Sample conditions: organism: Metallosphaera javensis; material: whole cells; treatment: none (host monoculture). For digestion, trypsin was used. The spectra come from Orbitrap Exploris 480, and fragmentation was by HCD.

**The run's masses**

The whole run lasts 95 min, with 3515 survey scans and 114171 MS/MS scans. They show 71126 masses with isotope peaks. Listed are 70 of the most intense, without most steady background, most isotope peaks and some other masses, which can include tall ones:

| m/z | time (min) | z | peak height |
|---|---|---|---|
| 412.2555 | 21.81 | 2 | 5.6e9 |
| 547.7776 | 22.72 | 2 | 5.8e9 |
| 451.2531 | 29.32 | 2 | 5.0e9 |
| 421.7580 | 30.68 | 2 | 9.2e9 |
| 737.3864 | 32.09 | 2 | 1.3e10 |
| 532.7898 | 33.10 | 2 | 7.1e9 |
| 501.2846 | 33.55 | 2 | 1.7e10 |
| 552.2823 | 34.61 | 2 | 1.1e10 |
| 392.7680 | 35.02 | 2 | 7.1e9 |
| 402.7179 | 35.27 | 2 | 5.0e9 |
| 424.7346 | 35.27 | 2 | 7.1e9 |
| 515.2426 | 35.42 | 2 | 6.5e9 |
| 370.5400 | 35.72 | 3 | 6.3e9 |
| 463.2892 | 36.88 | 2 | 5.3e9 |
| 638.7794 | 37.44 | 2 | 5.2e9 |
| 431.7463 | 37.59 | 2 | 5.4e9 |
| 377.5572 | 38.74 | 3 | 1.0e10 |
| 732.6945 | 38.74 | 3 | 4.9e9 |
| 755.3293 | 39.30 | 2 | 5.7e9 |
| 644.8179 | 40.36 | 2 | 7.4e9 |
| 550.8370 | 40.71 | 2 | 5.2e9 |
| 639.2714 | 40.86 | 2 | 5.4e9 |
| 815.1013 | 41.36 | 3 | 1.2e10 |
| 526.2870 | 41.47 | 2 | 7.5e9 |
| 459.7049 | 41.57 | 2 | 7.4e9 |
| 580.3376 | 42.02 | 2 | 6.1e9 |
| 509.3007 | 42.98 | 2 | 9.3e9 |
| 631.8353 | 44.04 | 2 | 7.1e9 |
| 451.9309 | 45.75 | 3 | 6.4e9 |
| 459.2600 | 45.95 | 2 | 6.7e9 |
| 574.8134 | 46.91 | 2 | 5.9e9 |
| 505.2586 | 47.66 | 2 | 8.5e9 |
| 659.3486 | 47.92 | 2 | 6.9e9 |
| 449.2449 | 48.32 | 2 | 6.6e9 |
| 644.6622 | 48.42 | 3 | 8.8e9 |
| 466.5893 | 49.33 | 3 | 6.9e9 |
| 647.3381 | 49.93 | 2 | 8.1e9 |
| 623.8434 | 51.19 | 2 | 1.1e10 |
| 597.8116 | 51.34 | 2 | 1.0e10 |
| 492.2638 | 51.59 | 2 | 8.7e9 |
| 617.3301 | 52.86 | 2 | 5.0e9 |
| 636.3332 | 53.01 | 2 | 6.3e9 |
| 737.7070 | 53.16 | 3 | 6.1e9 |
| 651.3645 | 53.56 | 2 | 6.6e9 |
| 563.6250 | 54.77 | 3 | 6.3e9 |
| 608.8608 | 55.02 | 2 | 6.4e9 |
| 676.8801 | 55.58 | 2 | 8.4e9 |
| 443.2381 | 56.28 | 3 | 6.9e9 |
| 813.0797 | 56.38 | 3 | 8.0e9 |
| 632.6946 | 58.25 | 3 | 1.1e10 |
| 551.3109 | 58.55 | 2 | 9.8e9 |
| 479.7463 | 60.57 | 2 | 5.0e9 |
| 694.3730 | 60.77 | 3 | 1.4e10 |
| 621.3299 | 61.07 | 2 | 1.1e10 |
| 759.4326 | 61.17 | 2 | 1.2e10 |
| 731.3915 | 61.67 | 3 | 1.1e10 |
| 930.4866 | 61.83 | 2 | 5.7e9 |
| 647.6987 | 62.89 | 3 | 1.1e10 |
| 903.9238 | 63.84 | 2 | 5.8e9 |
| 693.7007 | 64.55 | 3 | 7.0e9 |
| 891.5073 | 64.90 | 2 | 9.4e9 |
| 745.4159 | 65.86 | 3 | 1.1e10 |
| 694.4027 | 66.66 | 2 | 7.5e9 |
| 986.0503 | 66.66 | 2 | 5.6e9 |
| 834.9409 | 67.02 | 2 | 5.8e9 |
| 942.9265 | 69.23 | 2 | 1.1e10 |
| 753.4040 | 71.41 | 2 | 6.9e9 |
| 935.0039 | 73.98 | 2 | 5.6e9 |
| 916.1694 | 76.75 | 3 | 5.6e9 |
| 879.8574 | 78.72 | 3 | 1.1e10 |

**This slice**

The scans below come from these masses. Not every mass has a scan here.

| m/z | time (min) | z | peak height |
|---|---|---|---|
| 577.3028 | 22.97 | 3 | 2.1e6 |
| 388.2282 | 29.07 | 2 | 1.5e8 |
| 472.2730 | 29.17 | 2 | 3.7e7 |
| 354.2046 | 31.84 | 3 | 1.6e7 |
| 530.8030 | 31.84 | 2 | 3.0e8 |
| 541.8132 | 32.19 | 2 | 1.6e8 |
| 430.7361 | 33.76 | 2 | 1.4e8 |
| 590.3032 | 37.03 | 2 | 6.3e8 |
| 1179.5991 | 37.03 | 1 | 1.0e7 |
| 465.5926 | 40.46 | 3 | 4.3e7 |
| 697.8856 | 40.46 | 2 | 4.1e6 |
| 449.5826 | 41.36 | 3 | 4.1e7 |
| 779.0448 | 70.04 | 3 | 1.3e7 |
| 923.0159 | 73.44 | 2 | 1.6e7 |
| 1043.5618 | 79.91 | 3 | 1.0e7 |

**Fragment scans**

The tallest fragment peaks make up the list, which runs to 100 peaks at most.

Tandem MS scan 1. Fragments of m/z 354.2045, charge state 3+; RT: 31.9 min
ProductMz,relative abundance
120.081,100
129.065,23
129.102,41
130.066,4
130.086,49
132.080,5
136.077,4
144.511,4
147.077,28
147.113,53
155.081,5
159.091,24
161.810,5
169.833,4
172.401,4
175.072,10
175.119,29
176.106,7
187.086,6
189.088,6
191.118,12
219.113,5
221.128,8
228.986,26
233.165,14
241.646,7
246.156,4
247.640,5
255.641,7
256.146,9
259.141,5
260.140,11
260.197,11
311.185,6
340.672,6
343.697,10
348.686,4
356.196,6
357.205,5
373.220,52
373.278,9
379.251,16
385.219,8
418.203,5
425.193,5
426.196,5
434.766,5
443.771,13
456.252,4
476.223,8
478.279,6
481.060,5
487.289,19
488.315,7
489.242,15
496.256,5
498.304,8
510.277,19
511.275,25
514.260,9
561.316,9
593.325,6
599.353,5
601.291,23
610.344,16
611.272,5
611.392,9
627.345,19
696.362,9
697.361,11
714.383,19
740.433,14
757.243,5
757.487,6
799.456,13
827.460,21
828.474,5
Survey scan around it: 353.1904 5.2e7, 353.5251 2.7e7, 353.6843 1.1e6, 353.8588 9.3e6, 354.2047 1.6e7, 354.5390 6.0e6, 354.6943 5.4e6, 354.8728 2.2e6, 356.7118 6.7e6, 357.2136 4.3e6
Candidate: SSEIRDLLK
ID confidence: 99%
Assigned peaks: 147.11 y1+, 130.09 y1-NH3+, 129.10 y1-H2O+, 147.08 a2+, 487.29 y8++, 379.25 y6++, 443.77 y7++, 260.20 y2+, 175.07 b2+, 373.28 y3+, 514.26 internal EIRD, 385.22 internal IRD, 498.30 internal IRDL, 478.28 y8-H2O++, 757.49 y6+, 434.77 y7-H2O++

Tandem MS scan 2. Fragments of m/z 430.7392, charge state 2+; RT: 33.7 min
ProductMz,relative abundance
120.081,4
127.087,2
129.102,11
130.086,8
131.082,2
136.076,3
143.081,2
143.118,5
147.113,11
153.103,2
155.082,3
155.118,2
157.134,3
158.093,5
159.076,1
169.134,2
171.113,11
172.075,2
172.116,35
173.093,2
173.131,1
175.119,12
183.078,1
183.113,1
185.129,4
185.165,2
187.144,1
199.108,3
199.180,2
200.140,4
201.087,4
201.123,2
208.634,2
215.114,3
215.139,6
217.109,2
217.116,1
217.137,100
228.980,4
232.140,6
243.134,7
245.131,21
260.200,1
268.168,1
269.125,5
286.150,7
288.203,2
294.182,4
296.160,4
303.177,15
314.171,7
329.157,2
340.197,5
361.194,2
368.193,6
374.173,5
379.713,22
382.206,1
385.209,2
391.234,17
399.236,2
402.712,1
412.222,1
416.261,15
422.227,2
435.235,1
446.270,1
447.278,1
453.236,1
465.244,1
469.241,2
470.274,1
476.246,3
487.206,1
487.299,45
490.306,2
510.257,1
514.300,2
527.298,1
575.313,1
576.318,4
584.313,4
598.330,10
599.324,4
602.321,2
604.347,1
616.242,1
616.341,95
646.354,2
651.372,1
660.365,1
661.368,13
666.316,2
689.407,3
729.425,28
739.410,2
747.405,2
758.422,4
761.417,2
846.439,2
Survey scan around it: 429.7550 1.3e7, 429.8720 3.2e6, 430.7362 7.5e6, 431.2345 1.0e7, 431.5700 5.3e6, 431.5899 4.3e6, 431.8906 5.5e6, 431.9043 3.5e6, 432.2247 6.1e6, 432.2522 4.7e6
Candidate: MLEALAGR
ID confidence: 90%
Assigned peaks: 217.14 a2+, 616.34 y6+, 487.30 y5+, 729.43 y7+, 245.13 b2+, 416.26 y4+, 303.18 y3+, 175.12 y1+, 598.33 y6-H2O+, 286.15 y3-NH3+, 314.17 internal LEA, 243.13 internal LE, 232.14 y2+, 215.14 internal LE-CO, 374.17 b3+, 158.09 y1-NH3+, 296.16 internal LEA-H2O, 201.09 internal EA, 185.13 internal AL, 157.13 internal AL-CO, 215.11 y2-NH3+, 173.09 internal EA-CO, 422.23 prec-NH3++, 385.21 internal EALA, 399.24 y4-NH3+, 208.63 y4++, 183.08 internal EA-H2O, 470.27 y5-NH3+

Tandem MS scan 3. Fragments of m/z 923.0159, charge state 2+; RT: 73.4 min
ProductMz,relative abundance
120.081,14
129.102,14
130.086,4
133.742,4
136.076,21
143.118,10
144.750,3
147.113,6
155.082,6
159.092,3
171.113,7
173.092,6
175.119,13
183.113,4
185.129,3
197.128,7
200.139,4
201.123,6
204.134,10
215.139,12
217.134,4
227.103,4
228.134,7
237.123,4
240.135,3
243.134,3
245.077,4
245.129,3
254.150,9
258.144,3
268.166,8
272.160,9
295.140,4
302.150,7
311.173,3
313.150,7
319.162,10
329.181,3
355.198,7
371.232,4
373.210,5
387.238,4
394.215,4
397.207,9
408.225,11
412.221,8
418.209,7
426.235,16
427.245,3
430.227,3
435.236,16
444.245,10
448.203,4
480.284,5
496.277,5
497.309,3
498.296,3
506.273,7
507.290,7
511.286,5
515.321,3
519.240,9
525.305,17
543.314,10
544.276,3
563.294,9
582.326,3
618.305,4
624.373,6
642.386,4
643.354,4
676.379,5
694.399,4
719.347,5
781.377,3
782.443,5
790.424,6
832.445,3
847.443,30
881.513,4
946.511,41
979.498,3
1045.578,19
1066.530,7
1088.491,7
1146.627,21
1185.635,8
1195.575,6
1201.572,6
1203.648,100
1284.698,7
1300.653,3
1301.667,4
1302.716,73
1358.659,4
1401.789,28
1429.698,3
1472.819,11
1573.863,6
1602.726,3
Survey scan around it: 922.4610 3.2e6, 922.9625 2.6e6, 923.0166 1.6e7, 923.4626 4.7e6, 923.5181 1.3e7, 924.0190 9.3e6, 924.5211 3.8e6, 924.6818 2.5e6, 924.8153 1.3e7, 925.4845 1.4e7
Candidate: GTITAVVGTVVGNLGAPYR
ID confidence: 99%
Assigned peaks: 1203.65 y12+, 1302.72 y13+, 946.51 y9+, 847.44 y8+, 1401.79 y14+, 1146.63 y11+, 136.08 imm Y, 1045.58 y10+, 525.31 b6-H2O+, 426.24 b5-H2O+, 435.24 y3+, 175.12 y1+, 215.14 internal TI, 1472.82 y15+, 543.31 b6+, 444.25 b5+, 143.12 internal AV-CO, 254.15 b3-H2O+, 563.29 y5+, 272.16 b3+, 1185.64 y12-H2O+, 1284.70 y13-H2O+, 171.11 internal AV, 418.21 y3-NH3+, 197.13 internal TI-H2O, 506.27 y4+, 355.20 b4-H2O+, 228.13 internal NL, 624.37 b7-H2O+, 155.08 internal TA-H2O, 1573.86 y16+, 790.42 y7+, 201.12 internal TV, 173.09 internal TA, 373.21 b4+, 782.44 b9-H2O+, 676.38 y6+, 183.11 internal TV-H2O, 200.14 internal NL-CO, 881.51 b10-H2O+, 643.35 y13-NH3++, 642.39 b7+, 371.23 internal TAVV, 240.14 internal VGT-H2O, 515.32 a6+, 258.14 internal VGT

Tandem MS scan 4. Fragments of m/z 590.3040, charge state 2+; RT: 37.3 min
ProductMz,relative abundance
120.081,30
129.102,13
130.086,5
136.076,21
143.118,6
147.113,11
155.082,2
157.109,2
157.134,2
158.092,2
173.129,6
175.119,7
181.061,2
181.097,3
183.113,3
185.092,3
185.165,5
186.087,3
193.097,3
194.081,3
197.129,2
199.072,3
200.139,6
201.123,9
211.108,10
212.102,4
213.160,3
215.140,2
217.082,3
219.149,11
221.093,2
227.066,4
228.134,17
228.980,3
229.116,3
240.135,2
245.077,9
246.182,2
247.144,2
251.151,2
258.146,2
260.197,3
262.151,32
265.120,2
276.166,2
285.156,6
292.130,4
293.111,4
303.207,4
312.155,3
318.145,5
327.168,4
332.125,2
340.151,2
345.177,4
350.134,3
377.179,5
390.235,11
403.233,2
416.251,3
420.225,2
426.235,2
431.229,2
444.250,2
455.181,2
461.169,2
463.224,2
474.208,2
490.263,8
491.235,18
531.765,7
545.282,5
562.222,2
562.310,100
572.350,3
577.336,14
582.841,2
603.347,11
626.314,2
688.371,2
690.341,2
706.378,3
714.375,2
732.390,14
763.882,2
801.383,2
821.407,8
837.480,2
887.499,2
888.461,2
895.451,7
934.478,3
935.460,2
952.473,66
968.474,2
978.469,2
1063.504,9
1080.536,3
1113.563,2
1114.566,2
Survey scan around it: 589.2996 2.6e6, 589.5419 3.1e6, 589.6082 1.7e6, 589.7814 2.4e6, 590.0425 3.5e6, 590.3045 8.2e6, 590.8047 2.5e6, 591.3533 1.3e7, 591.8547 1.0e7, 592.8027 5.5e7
Candidate: VQGYEIIDSR
ID confidence: 99%
Assigned peaks: 952.47 y8+, 262.15 y2+, 136.08 imm Y, 228.13 b2+, 732.39 y6+, 603.35 y5+, 211.11 b2-NH3+, 1063.50 y9-NH3+, 490.26 y4+, 175.12 y1+, 895.45 y7+, 531.77 y9-H2O++, 200.14 a2+, 285.16 b3+, 377.18 y3+, 350.13 internal GYE, 1080.54 y9+, 158.09 y1-NH3+, 714.38 y6-H2O+, 690.34 b6+, 157.11 y1-H2O+, 332.13 internal GYE-H2O

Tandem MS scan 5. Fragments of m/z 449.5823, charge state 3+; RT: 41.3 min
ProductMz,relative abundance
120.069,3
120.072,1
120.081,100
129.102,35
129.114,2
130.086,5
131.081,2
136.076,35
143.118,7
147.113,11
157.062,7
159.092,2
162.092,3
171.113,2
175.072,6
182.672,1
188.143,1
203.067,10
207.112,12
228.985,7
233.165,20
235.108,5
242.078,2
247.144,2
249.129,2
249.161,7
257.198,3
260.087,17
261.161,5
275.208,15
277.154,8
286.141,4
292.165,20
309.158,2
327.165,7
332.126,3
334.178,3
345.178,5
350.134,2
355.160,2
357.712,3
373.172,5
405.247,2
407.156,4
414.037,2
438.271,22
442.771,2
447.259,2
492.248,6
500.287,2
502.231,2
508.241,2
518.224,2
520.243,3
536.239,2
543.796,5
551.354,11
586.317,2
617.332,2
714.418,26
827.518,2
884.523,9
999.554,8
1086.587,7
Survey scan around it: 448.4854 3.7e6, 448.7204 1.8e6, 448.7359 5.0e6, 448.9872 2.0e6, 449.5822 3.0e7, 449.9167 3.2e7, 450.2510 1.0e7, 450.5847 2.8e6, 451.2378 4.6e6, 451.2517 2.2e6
Candidate: IFSDGIYIYKK
ID confidence: 99%
Assigned peaks: 120.08 imm F, 136.08 imm Y, 129.10 y1-H2O+, 714.42 y5+, 438.27 y3+, 292.17 internal YK, 233.17 a2+, 260.09 internal SDG, 275.21 y2+, 207.11 internal FS-CO, 551.35 y4+, 147.11 y1+, 203.07 internal SD, 884.52 y7+, 999.55 y8+, 277.15 internal IY, 249.16 internal IY-CO, 143.12 internal GI-CO, 1086.59 y9+, 492.25 a5+, 175.07 internal SD-CO, 543.80 y9++, 373.17 internal SDGI, 130.09 y1-NH3+, 235.11 internal FS, 261.16 b2+, 286.14 internal DGI, 407.16 internal FSDG, 334.18 internal GIY, 257.20 y2-H2O+, 332.13 internal FSD-H2O, 520.24 b5+, 357.71 y5++, 827.52 y6+, 350.13 internal FSD, 500.29 y8++, 447.26 internal GIYI, 617.33 y10++, 242.08 internal SDG-H2O, 502.23 b5-H2O+, 171.11 internal GI, 442.77 y7++

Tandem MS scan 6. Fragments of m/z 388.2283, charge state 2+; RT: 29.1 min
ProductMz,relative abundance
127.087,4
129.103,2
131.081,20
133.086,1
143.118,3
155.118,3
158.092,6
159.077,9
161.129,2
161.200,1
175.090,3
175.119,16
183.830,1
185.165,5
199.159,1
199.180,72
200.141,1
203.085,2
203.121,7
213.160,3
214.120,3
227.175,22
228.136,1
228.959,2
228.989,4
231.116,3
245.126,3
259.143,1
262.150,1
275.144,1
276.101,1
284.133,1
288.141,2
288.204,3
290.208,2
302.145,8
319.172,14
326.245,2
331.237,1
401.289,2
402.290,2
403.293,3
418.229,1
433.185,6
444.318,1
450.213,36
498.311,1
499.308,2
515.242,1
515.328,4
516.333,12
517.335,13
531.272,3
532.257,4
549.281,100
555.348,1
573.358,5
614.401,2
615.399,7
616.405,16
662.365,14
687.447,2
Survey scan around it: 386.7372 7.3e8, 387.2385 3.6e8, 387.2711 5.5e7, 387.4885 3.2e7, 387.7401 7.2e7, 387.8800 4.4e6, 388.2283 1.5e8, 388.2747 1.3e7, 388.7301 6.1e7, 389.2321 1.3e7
Candidate: LIVMGSR
ID confidence: 99%
Assigned peaks: 549.28 y5+, 199.18 a2+, 450.21 y4+, 227.18 b2+, 175.12 y1+, 319.17 y3+, 662.37 y6+, 302.15 y3-NH3+, 203.12 internal VM-CO, 158.09 y1-NH3+, 433.19 y4-NH3+, 185.17 internal IV-CO, 532.26 y5-NH3+, 245.13 y2-NH3+, 213.16 internal IV, 231.12 internal VM, 531.27 y5-H2O+, 326.25 b3+, 275.14 y5++, 262.15 y2+, 276.10 internal MGS

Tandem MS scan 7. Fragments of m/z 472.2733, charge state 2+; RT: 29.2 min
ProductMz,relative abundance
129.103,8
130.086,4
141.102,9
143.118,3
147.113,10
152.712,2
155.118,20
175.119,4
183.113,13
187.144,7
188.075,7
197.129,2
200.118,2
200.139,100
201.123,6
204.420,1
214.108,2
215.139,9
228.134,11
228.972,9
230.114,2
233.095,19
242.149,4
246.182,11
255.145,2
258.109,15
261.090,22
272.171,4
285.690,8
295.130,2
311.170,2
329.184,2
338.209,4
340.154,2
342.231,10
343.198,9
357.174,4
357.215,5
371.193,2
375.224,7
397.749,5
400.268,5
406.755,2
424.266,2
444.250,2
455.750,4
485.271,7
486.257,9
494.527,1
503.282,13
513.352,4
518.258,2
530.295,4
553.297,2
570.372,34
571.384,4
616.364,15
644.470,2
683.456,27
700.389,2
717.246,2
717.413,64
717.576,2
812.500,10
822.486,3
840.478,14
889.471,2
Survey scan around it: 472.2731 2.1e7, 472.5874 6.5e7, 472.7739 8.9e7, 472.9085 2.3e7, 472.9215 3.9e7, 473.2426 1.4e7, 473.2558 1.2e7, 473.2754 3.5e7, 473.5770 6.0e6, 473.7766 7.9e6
Candidate: MEIGLKPR
ID confidence: 99%
Assigned peaks: 570.37 y5+, 683.46 y6+, 261.09 b2+, 233.10 a2+, 812.50 y7+, 342.23 y6++, 285.69 y5++, 400.27 y3+, 397.75 y7-H2O++, 272.17 y2+, 513.35 y4+, 175.12 y1+, 406.76 y7++, 255.15 y2-NH3+

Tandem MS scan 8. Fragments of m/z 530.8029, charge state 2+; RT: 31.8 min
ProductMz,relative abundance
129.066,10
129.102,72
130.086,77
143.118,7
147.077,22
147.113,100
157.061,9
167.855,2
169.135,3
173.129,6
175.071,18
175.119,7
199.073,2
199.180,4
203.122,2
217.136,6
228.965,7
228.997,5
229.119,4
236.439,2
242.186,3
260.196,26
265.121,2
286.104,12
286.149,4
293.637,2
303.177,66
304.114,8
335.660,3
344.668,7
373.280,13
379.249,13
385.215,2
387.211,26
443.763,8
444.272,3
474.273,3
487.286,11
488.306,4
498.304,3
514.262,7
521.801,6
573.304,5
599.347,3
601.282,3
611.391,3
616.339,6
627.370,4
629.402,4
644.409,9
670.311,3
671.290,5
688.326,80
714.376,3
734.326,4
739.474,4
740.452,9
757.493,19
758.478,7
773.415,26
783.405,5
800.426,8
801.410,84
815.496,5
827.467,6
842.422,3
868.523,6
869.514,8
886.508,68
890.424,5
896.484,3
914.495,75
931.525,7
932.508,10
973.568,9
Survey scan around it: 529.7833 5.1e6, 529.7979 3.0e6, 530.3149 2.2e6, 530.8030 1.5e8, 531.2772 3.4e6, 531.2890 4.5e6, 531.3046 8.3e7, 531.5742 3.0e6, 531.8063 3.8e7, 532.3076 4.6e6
The same neutral mass as scan 1, in a different charge state and at about the same time. The peaks in common include scan 1's b2+, y1+, y2+, y3+, y6+, y6++ and y8++.
Candidate: SSEIRDLLK
ID confidence: 99%
Assigned peaks: 147.11 y1+, 801.41 b7+, 688.33 b6+, 130.09 y1-NH3+, 914.50 b8+, 129.10 y1-H2O+, 260.20 y2+, 773.42 a7+, 147.08 a2+, 757.49 y6+, 175.07 b2+, 379.25 y6++, 373.28 y3+, 286.10 b3-H2O+, 487.29 y8++, 973.57 y8+, 157.06 b2-H2O+, 644.41 y5+, 304.11 b3+, 869.51 y7-NH3+, 344.67 b6++, 514.26 internal EIRD, 521.80 prec-H2O++, 868.52 y7-H2O+, 783.41 b7-H2O+, 573.30 b5+, 229.12 internal DL, 488.31 y4+, 498.30 internal IRDL, 242.19 y2-H2O+, 896.48 b8-H2O+, 670.31 b6-H2O+, 335.66 b6-H2O++

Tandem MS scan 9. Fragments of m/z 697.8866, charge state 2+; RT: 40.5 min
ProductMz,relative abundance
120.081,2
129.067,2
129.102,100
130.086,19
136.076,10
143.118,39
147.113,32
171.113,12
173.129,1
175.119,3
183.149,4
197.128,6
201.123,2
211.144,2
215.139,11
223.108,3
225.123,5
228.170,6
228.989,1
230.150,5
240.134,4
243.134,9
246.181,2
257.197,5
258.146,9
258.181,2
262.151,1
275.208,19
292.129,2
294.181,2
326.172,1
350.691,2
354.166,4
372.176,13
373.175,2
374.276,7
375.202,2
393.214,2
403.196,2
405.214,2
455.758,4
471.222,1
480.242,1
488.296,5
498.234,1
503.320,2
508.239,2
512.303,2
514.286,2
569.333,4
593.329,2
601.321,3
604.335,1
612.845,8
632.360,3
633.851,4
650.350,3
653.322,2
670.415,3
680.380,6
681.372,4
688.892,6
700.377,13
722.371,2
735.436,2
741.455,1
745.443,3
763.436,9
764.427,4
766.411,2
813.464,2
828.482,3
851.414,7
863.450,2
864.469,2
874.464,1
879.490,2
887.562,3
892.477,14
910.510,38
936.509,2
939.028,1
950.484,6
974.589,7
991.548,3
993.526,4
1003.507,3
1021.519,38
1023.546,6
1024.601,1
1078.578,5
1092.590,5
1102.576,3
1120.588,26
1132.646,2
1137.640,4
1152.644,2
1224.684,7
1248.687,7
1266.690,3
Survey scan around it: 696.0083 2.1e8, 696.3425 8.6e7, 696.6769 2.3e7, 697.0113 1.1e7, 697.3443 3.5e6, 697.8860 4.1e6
Candidate: EIEIPLPDKQGR
ID confidence: 99%
Assigned peaks: 910.51 y8+, 700.38 y6+, 372.18 b3+, 215.14 a2+, 243.13 b2+, 1248.69 y11-NH3+, 688.89 prec-H2O++, 225.12 b2-H2O+, 488.30 y4+, 354.17 b3-H2O+, 455.76 y8++, 175.12 y1+, 1152.64 y10+, 350.69 y6++, 512.30 y9++, 813.46 y7+

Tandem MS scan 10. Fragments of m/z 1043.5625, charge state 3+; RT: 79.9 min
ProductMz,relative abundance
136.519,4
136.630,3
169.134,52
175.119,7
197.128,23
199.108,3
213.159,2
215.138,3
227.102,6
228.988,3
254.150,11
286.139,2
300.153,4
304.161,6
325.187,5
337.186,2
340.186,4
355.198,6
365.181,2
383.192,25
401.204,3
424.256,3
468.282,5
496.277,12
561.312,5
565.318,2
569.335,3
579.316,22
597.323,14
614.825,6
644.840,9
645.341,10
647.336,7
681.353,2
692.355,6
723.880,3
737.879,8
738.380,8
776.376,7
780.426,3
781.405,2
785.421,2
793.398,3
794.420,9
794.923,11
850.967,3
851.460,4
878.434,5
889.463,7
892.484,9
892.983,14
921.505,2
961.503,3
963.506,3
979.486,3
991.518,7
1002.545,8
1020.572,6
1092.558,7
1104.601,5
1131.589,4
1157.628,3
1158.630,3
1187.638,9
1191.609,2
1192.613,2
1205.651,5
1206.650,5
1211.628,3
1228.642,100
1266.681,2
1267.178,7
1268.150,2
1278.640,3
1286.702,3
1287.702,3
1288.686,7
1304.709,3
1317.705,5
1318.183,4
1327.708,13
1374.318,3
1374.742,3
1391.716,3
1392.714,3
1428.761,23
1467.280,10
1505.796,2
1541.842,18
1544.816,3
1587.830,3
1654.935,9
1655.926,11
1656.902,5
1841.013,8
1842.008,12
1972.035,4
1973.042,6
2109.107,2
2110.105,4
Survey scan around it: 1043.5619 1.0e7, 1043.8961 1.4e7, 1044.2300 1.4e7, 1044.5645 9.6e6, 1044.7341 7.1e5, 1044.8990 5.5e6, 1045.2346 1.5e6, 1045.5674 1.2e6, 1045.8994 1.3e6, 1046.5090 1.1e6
Candidate: PVGELTPINVHMWLLTVPELLETLEER
ID confidence: 99%
Assigned peaks: 1228.64 y10+, 169.13 a2+, 383.19 b4+, 197.13 b2+, 1428.76 y12+, 579.32 b11++, 1541.84 y13+, 892.98 b16-H2O++ iso1, 597.32 b6+, 1327.71 y11+, 1842.01 y15+ iso1, 496.28 b5+, 254.15 b3+, 794.92 b14++ iso1, 1655.93 y14+ iso1, 645.34 b12++ iso1, 644.84 b12++, 794.42 b14++, 1654.94 y14+, 892.48 b16-H2O++, 1002.55 y8+, 738.38 b13++ iso1, 1841.01 y15+, 737.88 b13++, 889.46 y7+, 175.12 y1+, 776.38 y6+, 1267.18 y21++ iso1, 647.34 y5+, 1973.04 y16+ iso1, 304.16 y2+, 355.20 a4+, 227.10 internal PE, 1020.57 b10+, 692.36 internal PINVHM, 614.83 y10++, 468.28 a5+, 561.31 internal PINVH, 325.19 internal PIN, 1131.59 y9+, 340.19 internal PEL, 1972.04 y16+, 300.15 internal GEL, 2110.11 b19-NH3+, 1587.83 b14+, 401.20 internal GELT, 424.26 internal PINV, 199.11 internal TP, 215.14 internal LT, 1158.63 b11+ iso1, 1157.63 b11+, 850.97 b15++, 1266.68 y21++, 921.51 b9+, 286.14 internal VGE, 365.18 b4-H2O+, 785.42 b14-H2O++, 2109.11 y17+

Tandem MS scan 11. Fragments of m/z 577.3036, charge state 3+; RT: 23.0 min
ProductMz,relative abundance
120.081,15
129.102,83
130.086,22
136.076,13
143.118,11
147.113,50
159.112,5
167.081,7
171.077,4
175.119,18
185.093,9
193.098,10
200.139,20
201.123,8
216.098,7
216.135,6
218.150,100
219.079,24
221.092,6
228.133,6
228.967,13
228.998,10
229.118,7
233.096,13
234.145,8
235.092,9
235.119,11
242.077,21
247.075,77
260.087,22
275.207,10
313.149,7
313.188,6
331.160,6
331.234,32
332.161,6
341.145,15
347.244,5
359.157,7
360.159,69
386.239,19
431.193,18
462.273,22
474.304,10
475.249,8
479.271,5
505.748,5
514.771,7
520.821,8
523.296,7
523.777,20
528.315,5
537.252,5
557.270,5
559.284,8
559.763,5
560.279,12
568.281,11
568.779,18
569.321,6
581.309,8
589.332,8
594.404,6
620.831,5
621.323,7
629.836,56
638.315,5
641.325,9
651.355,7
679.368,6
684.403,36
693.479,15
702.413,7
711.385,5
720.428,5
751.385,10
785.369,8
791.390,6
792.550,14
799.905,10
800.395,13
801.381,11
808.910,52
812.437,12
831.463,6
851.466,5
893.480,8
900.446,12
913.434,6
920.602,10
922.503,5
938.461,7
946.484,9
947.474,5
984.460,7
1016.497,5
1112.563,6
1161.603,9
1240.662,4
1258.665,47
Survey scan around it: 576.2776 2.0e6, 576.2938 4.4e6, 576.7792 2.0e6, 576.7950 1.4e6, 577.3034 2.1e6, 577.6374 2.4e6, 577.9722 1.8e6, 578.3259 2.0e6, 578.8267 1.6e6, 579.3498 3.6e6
Candidate: IN[+0.9840]GSVPSKDEIDQAKK
ID confidence: 90%
Assigned peaks: 129.10 y1-H2O+, 629.84 y11++, 808.91 y15++, 147.11 y1+, 1258.67 y11+, 684.40 y6-H2O+, 130.09 y1-NH3+, 260.09 internal N[+0.9840]GS, 242.08 internal N[+0.9840]GS-H2O, 800.40 y15-NH3++, 275.21 y2+, 799.91 y15-H2O++, 474.30 y4+, 946.48 y8+, 1161.60 y10+, 201.12 a2+, 589.33 y5+, 581.31 y10++, 229.12 b2+, 359.16 internal N[+0.9840]GSV, 702.41 y6+, 313.15 internal SKD-H2O, 621.32 y11-NH3++, 331.16 internal SKD, 313.19 internal PSK, 679.37 y12++, 831.46 y7+, 620.83 y11-H2O++, 505.75 b10-H2O++, 638.32 b7-H2O+, 1240.66 y11-H2O+

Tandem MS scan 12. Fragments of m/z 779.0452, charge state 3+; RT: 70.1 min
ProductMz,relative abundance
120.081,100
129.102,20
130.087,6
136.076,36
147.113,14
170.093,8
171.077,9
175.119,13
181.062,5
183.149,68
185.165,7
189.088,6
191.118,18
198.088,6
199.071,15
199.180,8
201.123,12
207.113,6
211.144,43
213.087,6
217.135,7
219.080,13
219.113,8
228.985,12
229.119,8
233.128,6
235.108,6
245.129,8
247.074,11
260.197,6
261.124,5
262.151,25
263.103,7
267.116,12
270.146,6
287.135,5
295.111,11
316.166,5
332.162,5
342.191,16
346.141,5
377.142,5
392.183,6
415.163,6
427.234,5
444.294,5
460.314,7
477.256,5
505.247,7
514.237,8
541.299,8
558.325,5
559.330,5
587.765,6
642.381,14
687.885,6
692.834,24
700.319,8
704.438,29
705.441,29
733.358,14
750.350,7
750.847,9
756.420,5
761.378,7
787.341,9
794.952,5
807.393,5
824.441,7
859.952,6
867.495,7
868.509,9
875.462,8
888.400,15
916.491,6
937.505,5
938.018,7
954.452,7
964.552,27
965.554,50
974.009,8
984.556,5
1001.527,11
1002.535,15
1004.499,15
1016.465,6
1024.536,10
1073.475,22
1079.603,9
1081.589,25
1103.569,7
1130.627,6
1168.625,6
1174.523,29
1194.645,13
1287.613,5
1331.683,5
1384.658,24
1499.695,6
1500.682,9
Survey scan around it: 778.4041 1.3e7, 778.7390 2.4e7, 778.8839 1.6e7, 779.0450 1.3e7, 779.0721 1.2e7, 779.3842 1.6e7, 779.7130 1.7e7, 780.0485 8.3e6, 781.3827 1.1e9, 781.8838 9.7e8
Candidate: AFPIMYLDPITGQTSWHDSR
ID confidence: 99%
Assigned peaks: 120.08 imm F, 136.08 imm Y, 1174.52 y10+, 262.15 y2+, 1384.66 y12+, 692.83 y12++, 1073.48 y9+, 191.12 a2+, 888.40 y7+, 733.36 internal PIMYLD, 175.12 y1+, 750.85 y13++ iso1, 787.34 y6+, 514.24 y4+, 700.32 y5+, 219.11 b2+, 505.25 internal PIMY, 750.35 y13++, 587.77 y10++, 392.18 internal YLD, 1499.70 y13+, 1016.47 y8+, 316.17 b3+, 287.14 internal TGQ, 1287.61 y11+

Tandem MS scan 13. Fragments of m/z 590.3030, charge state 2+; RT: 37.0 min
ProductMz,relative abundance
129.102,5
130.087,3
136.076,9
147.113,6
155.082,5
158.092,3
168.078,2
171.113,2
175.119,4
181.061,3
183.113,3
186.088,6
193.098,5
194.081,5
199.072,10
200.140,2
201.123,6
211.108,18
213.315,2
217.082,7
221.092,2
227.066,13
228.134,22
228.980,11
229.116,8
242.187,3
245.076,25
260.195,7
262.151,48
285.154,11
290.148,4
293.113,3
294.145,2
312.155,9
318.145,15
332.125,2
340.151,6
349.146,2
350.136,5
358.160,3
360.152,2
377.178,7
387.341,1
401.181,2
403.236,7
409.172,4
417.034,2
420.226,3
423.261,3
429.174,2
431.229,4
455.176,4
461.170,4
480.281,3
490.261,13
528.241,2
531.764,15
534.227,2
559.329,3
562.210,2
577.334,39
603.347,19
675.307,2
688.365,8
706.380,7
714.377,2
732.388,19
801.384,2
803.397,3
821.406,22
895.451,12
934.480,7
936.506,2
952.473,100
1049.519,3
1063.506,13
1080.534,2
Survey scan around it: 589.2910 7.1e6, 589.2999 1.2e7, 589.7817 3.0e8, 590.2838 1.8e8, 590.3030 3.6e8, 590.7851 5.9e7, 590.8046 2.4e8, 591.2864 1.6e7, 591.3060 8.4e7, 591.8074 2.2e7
Same precursor as scan 4 and at about the same time. Shared peaks include scan 4's y2+, y3+, y4+, y5+, y6+, y7+, y8+ and y9+.
Candidate: VQGYEIIDSR
ID confidence: 99%
Assigned peaks: 952.47 y8+, 262.15 y2+, 228.13 b2+, 603.35 y5+, 732.39 y6+, 211.11 b2-NH3+, 531.76 y9-H2O++, 1063.51 y9-NH3+, 490.26 y4+, 895.45 y7+, 285.15 b3+, 136.08 imm Y, 377.18 y3+, 186.09 internal QG, 193.10 internal GY-CO, 350.14 internal GYE, 175.12 y1+, 293.11 internal YE, 158.09 y1-NH3+, 714.38 y6-H2O+, 200.14 a2+, 1080.53 y9+, 221.09 internal GY, 332.13 internal GYE-H2O, 360.15 y3-NH3+

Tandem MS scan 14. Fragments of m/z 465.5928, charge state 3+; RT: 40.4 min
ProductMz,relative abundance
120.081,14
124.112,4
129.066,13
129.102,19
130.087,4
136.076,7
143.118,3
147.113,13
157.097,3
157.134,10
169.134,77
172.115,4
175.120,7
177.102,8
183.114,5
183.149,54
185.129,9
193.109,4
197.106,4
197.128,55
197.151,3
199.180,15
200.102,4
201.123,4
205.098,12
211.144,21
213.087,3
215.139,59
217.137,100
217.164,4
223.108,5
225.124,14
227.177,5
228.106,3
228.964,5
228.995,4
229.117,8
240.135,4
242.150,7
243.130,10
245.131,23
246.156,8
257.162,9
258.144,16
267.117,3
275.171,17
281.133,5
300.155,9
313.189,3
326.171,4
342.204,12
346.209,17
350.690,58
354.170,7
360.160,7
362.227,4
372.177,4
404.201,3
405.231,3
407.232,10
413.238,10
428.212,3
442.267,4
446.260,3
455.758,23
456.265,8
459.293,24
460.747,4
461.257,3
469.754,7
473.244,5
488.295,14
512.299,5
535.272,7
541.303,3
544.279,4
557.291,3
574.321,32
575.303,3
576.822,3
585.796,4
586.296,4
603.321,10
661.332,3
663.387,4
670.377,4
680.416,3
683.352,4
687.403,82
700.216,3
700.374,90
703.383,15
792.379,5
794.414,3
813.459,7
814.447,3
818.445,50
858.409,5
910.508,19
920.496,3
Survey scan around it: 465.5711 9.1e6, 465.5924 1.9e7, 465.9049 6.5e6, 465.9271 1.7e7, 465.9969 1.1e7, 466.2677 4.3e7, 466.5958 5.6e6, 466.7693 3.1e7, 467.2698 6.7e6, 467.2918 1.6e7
The same neutral mass as scan 9, at another charge and at about the same time. Shared peaks include scan 9's y1+, y4+, y6+, y6++, y7+, y8+, y8++ and y9++.
Candidate: EIEIPLPDKQGR
ID confidence: 99%
Assigned peaks: 700.37 y6+, 215.14 a2+, 350.69 y6++, 455.76 y8++, 910.51 y8+, 225.12 b2-H2O+, 488.30 y4+, 603.32 y5+, 407.23 y7++, 243.13 b2+, 175.12 y1+, 813.46 y7+, 354.17 b3-H2O+, 512.30 y9++, 372.18 b3+, 586.30 y5-NH3+, 326.17 internal LPD, 683.35 y6-NH3+, 576.82 y10++
Probable co-eluting peptide: IMIDLAQK (2+, m/z 466.27): 147.11 y1+, 245.13 b2+, 275.17 y2+, 346.21 y3+, 459.29 y4+, 473.24 b4+, 574.32 y5+, 687.40 y6+, 818.45 y7+

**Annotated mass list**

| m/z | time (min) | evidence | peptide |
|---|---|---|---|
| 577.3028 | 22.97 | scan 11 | IN[+0.9840]GSVPSKDEIDQAKK |
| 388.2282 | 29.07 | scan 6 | LIVMGSR |
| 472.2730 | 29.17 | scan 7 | MEIGLKPR |
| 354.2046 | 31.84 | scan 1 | SSEIRDLLK |
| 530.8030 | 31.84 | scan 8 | SSEIRDLLK |
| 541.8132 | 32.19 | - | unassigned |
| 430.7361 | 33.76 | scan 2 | MLEALAGR |
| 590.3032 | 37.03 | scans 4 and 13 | VQGYEIIDSR |
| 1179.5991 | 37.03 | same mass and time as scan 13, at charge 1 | VQGYEIIDSR |
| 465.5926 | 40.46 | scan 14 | EIEIPLPDKQGR |
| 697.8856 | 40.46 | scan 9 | EIEIPLPDKQGR |
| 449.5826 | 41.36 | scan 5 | IFSDGIYIYKK |
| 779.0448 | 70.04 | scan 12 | AFPIMYLDPITGQTSWHDSR |
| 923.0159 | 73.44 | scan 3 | GTITAVVGTVVGNLGAPYR |
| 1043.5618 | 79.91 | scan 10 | PVGELTPINVHMWLLTVPELLETLEER |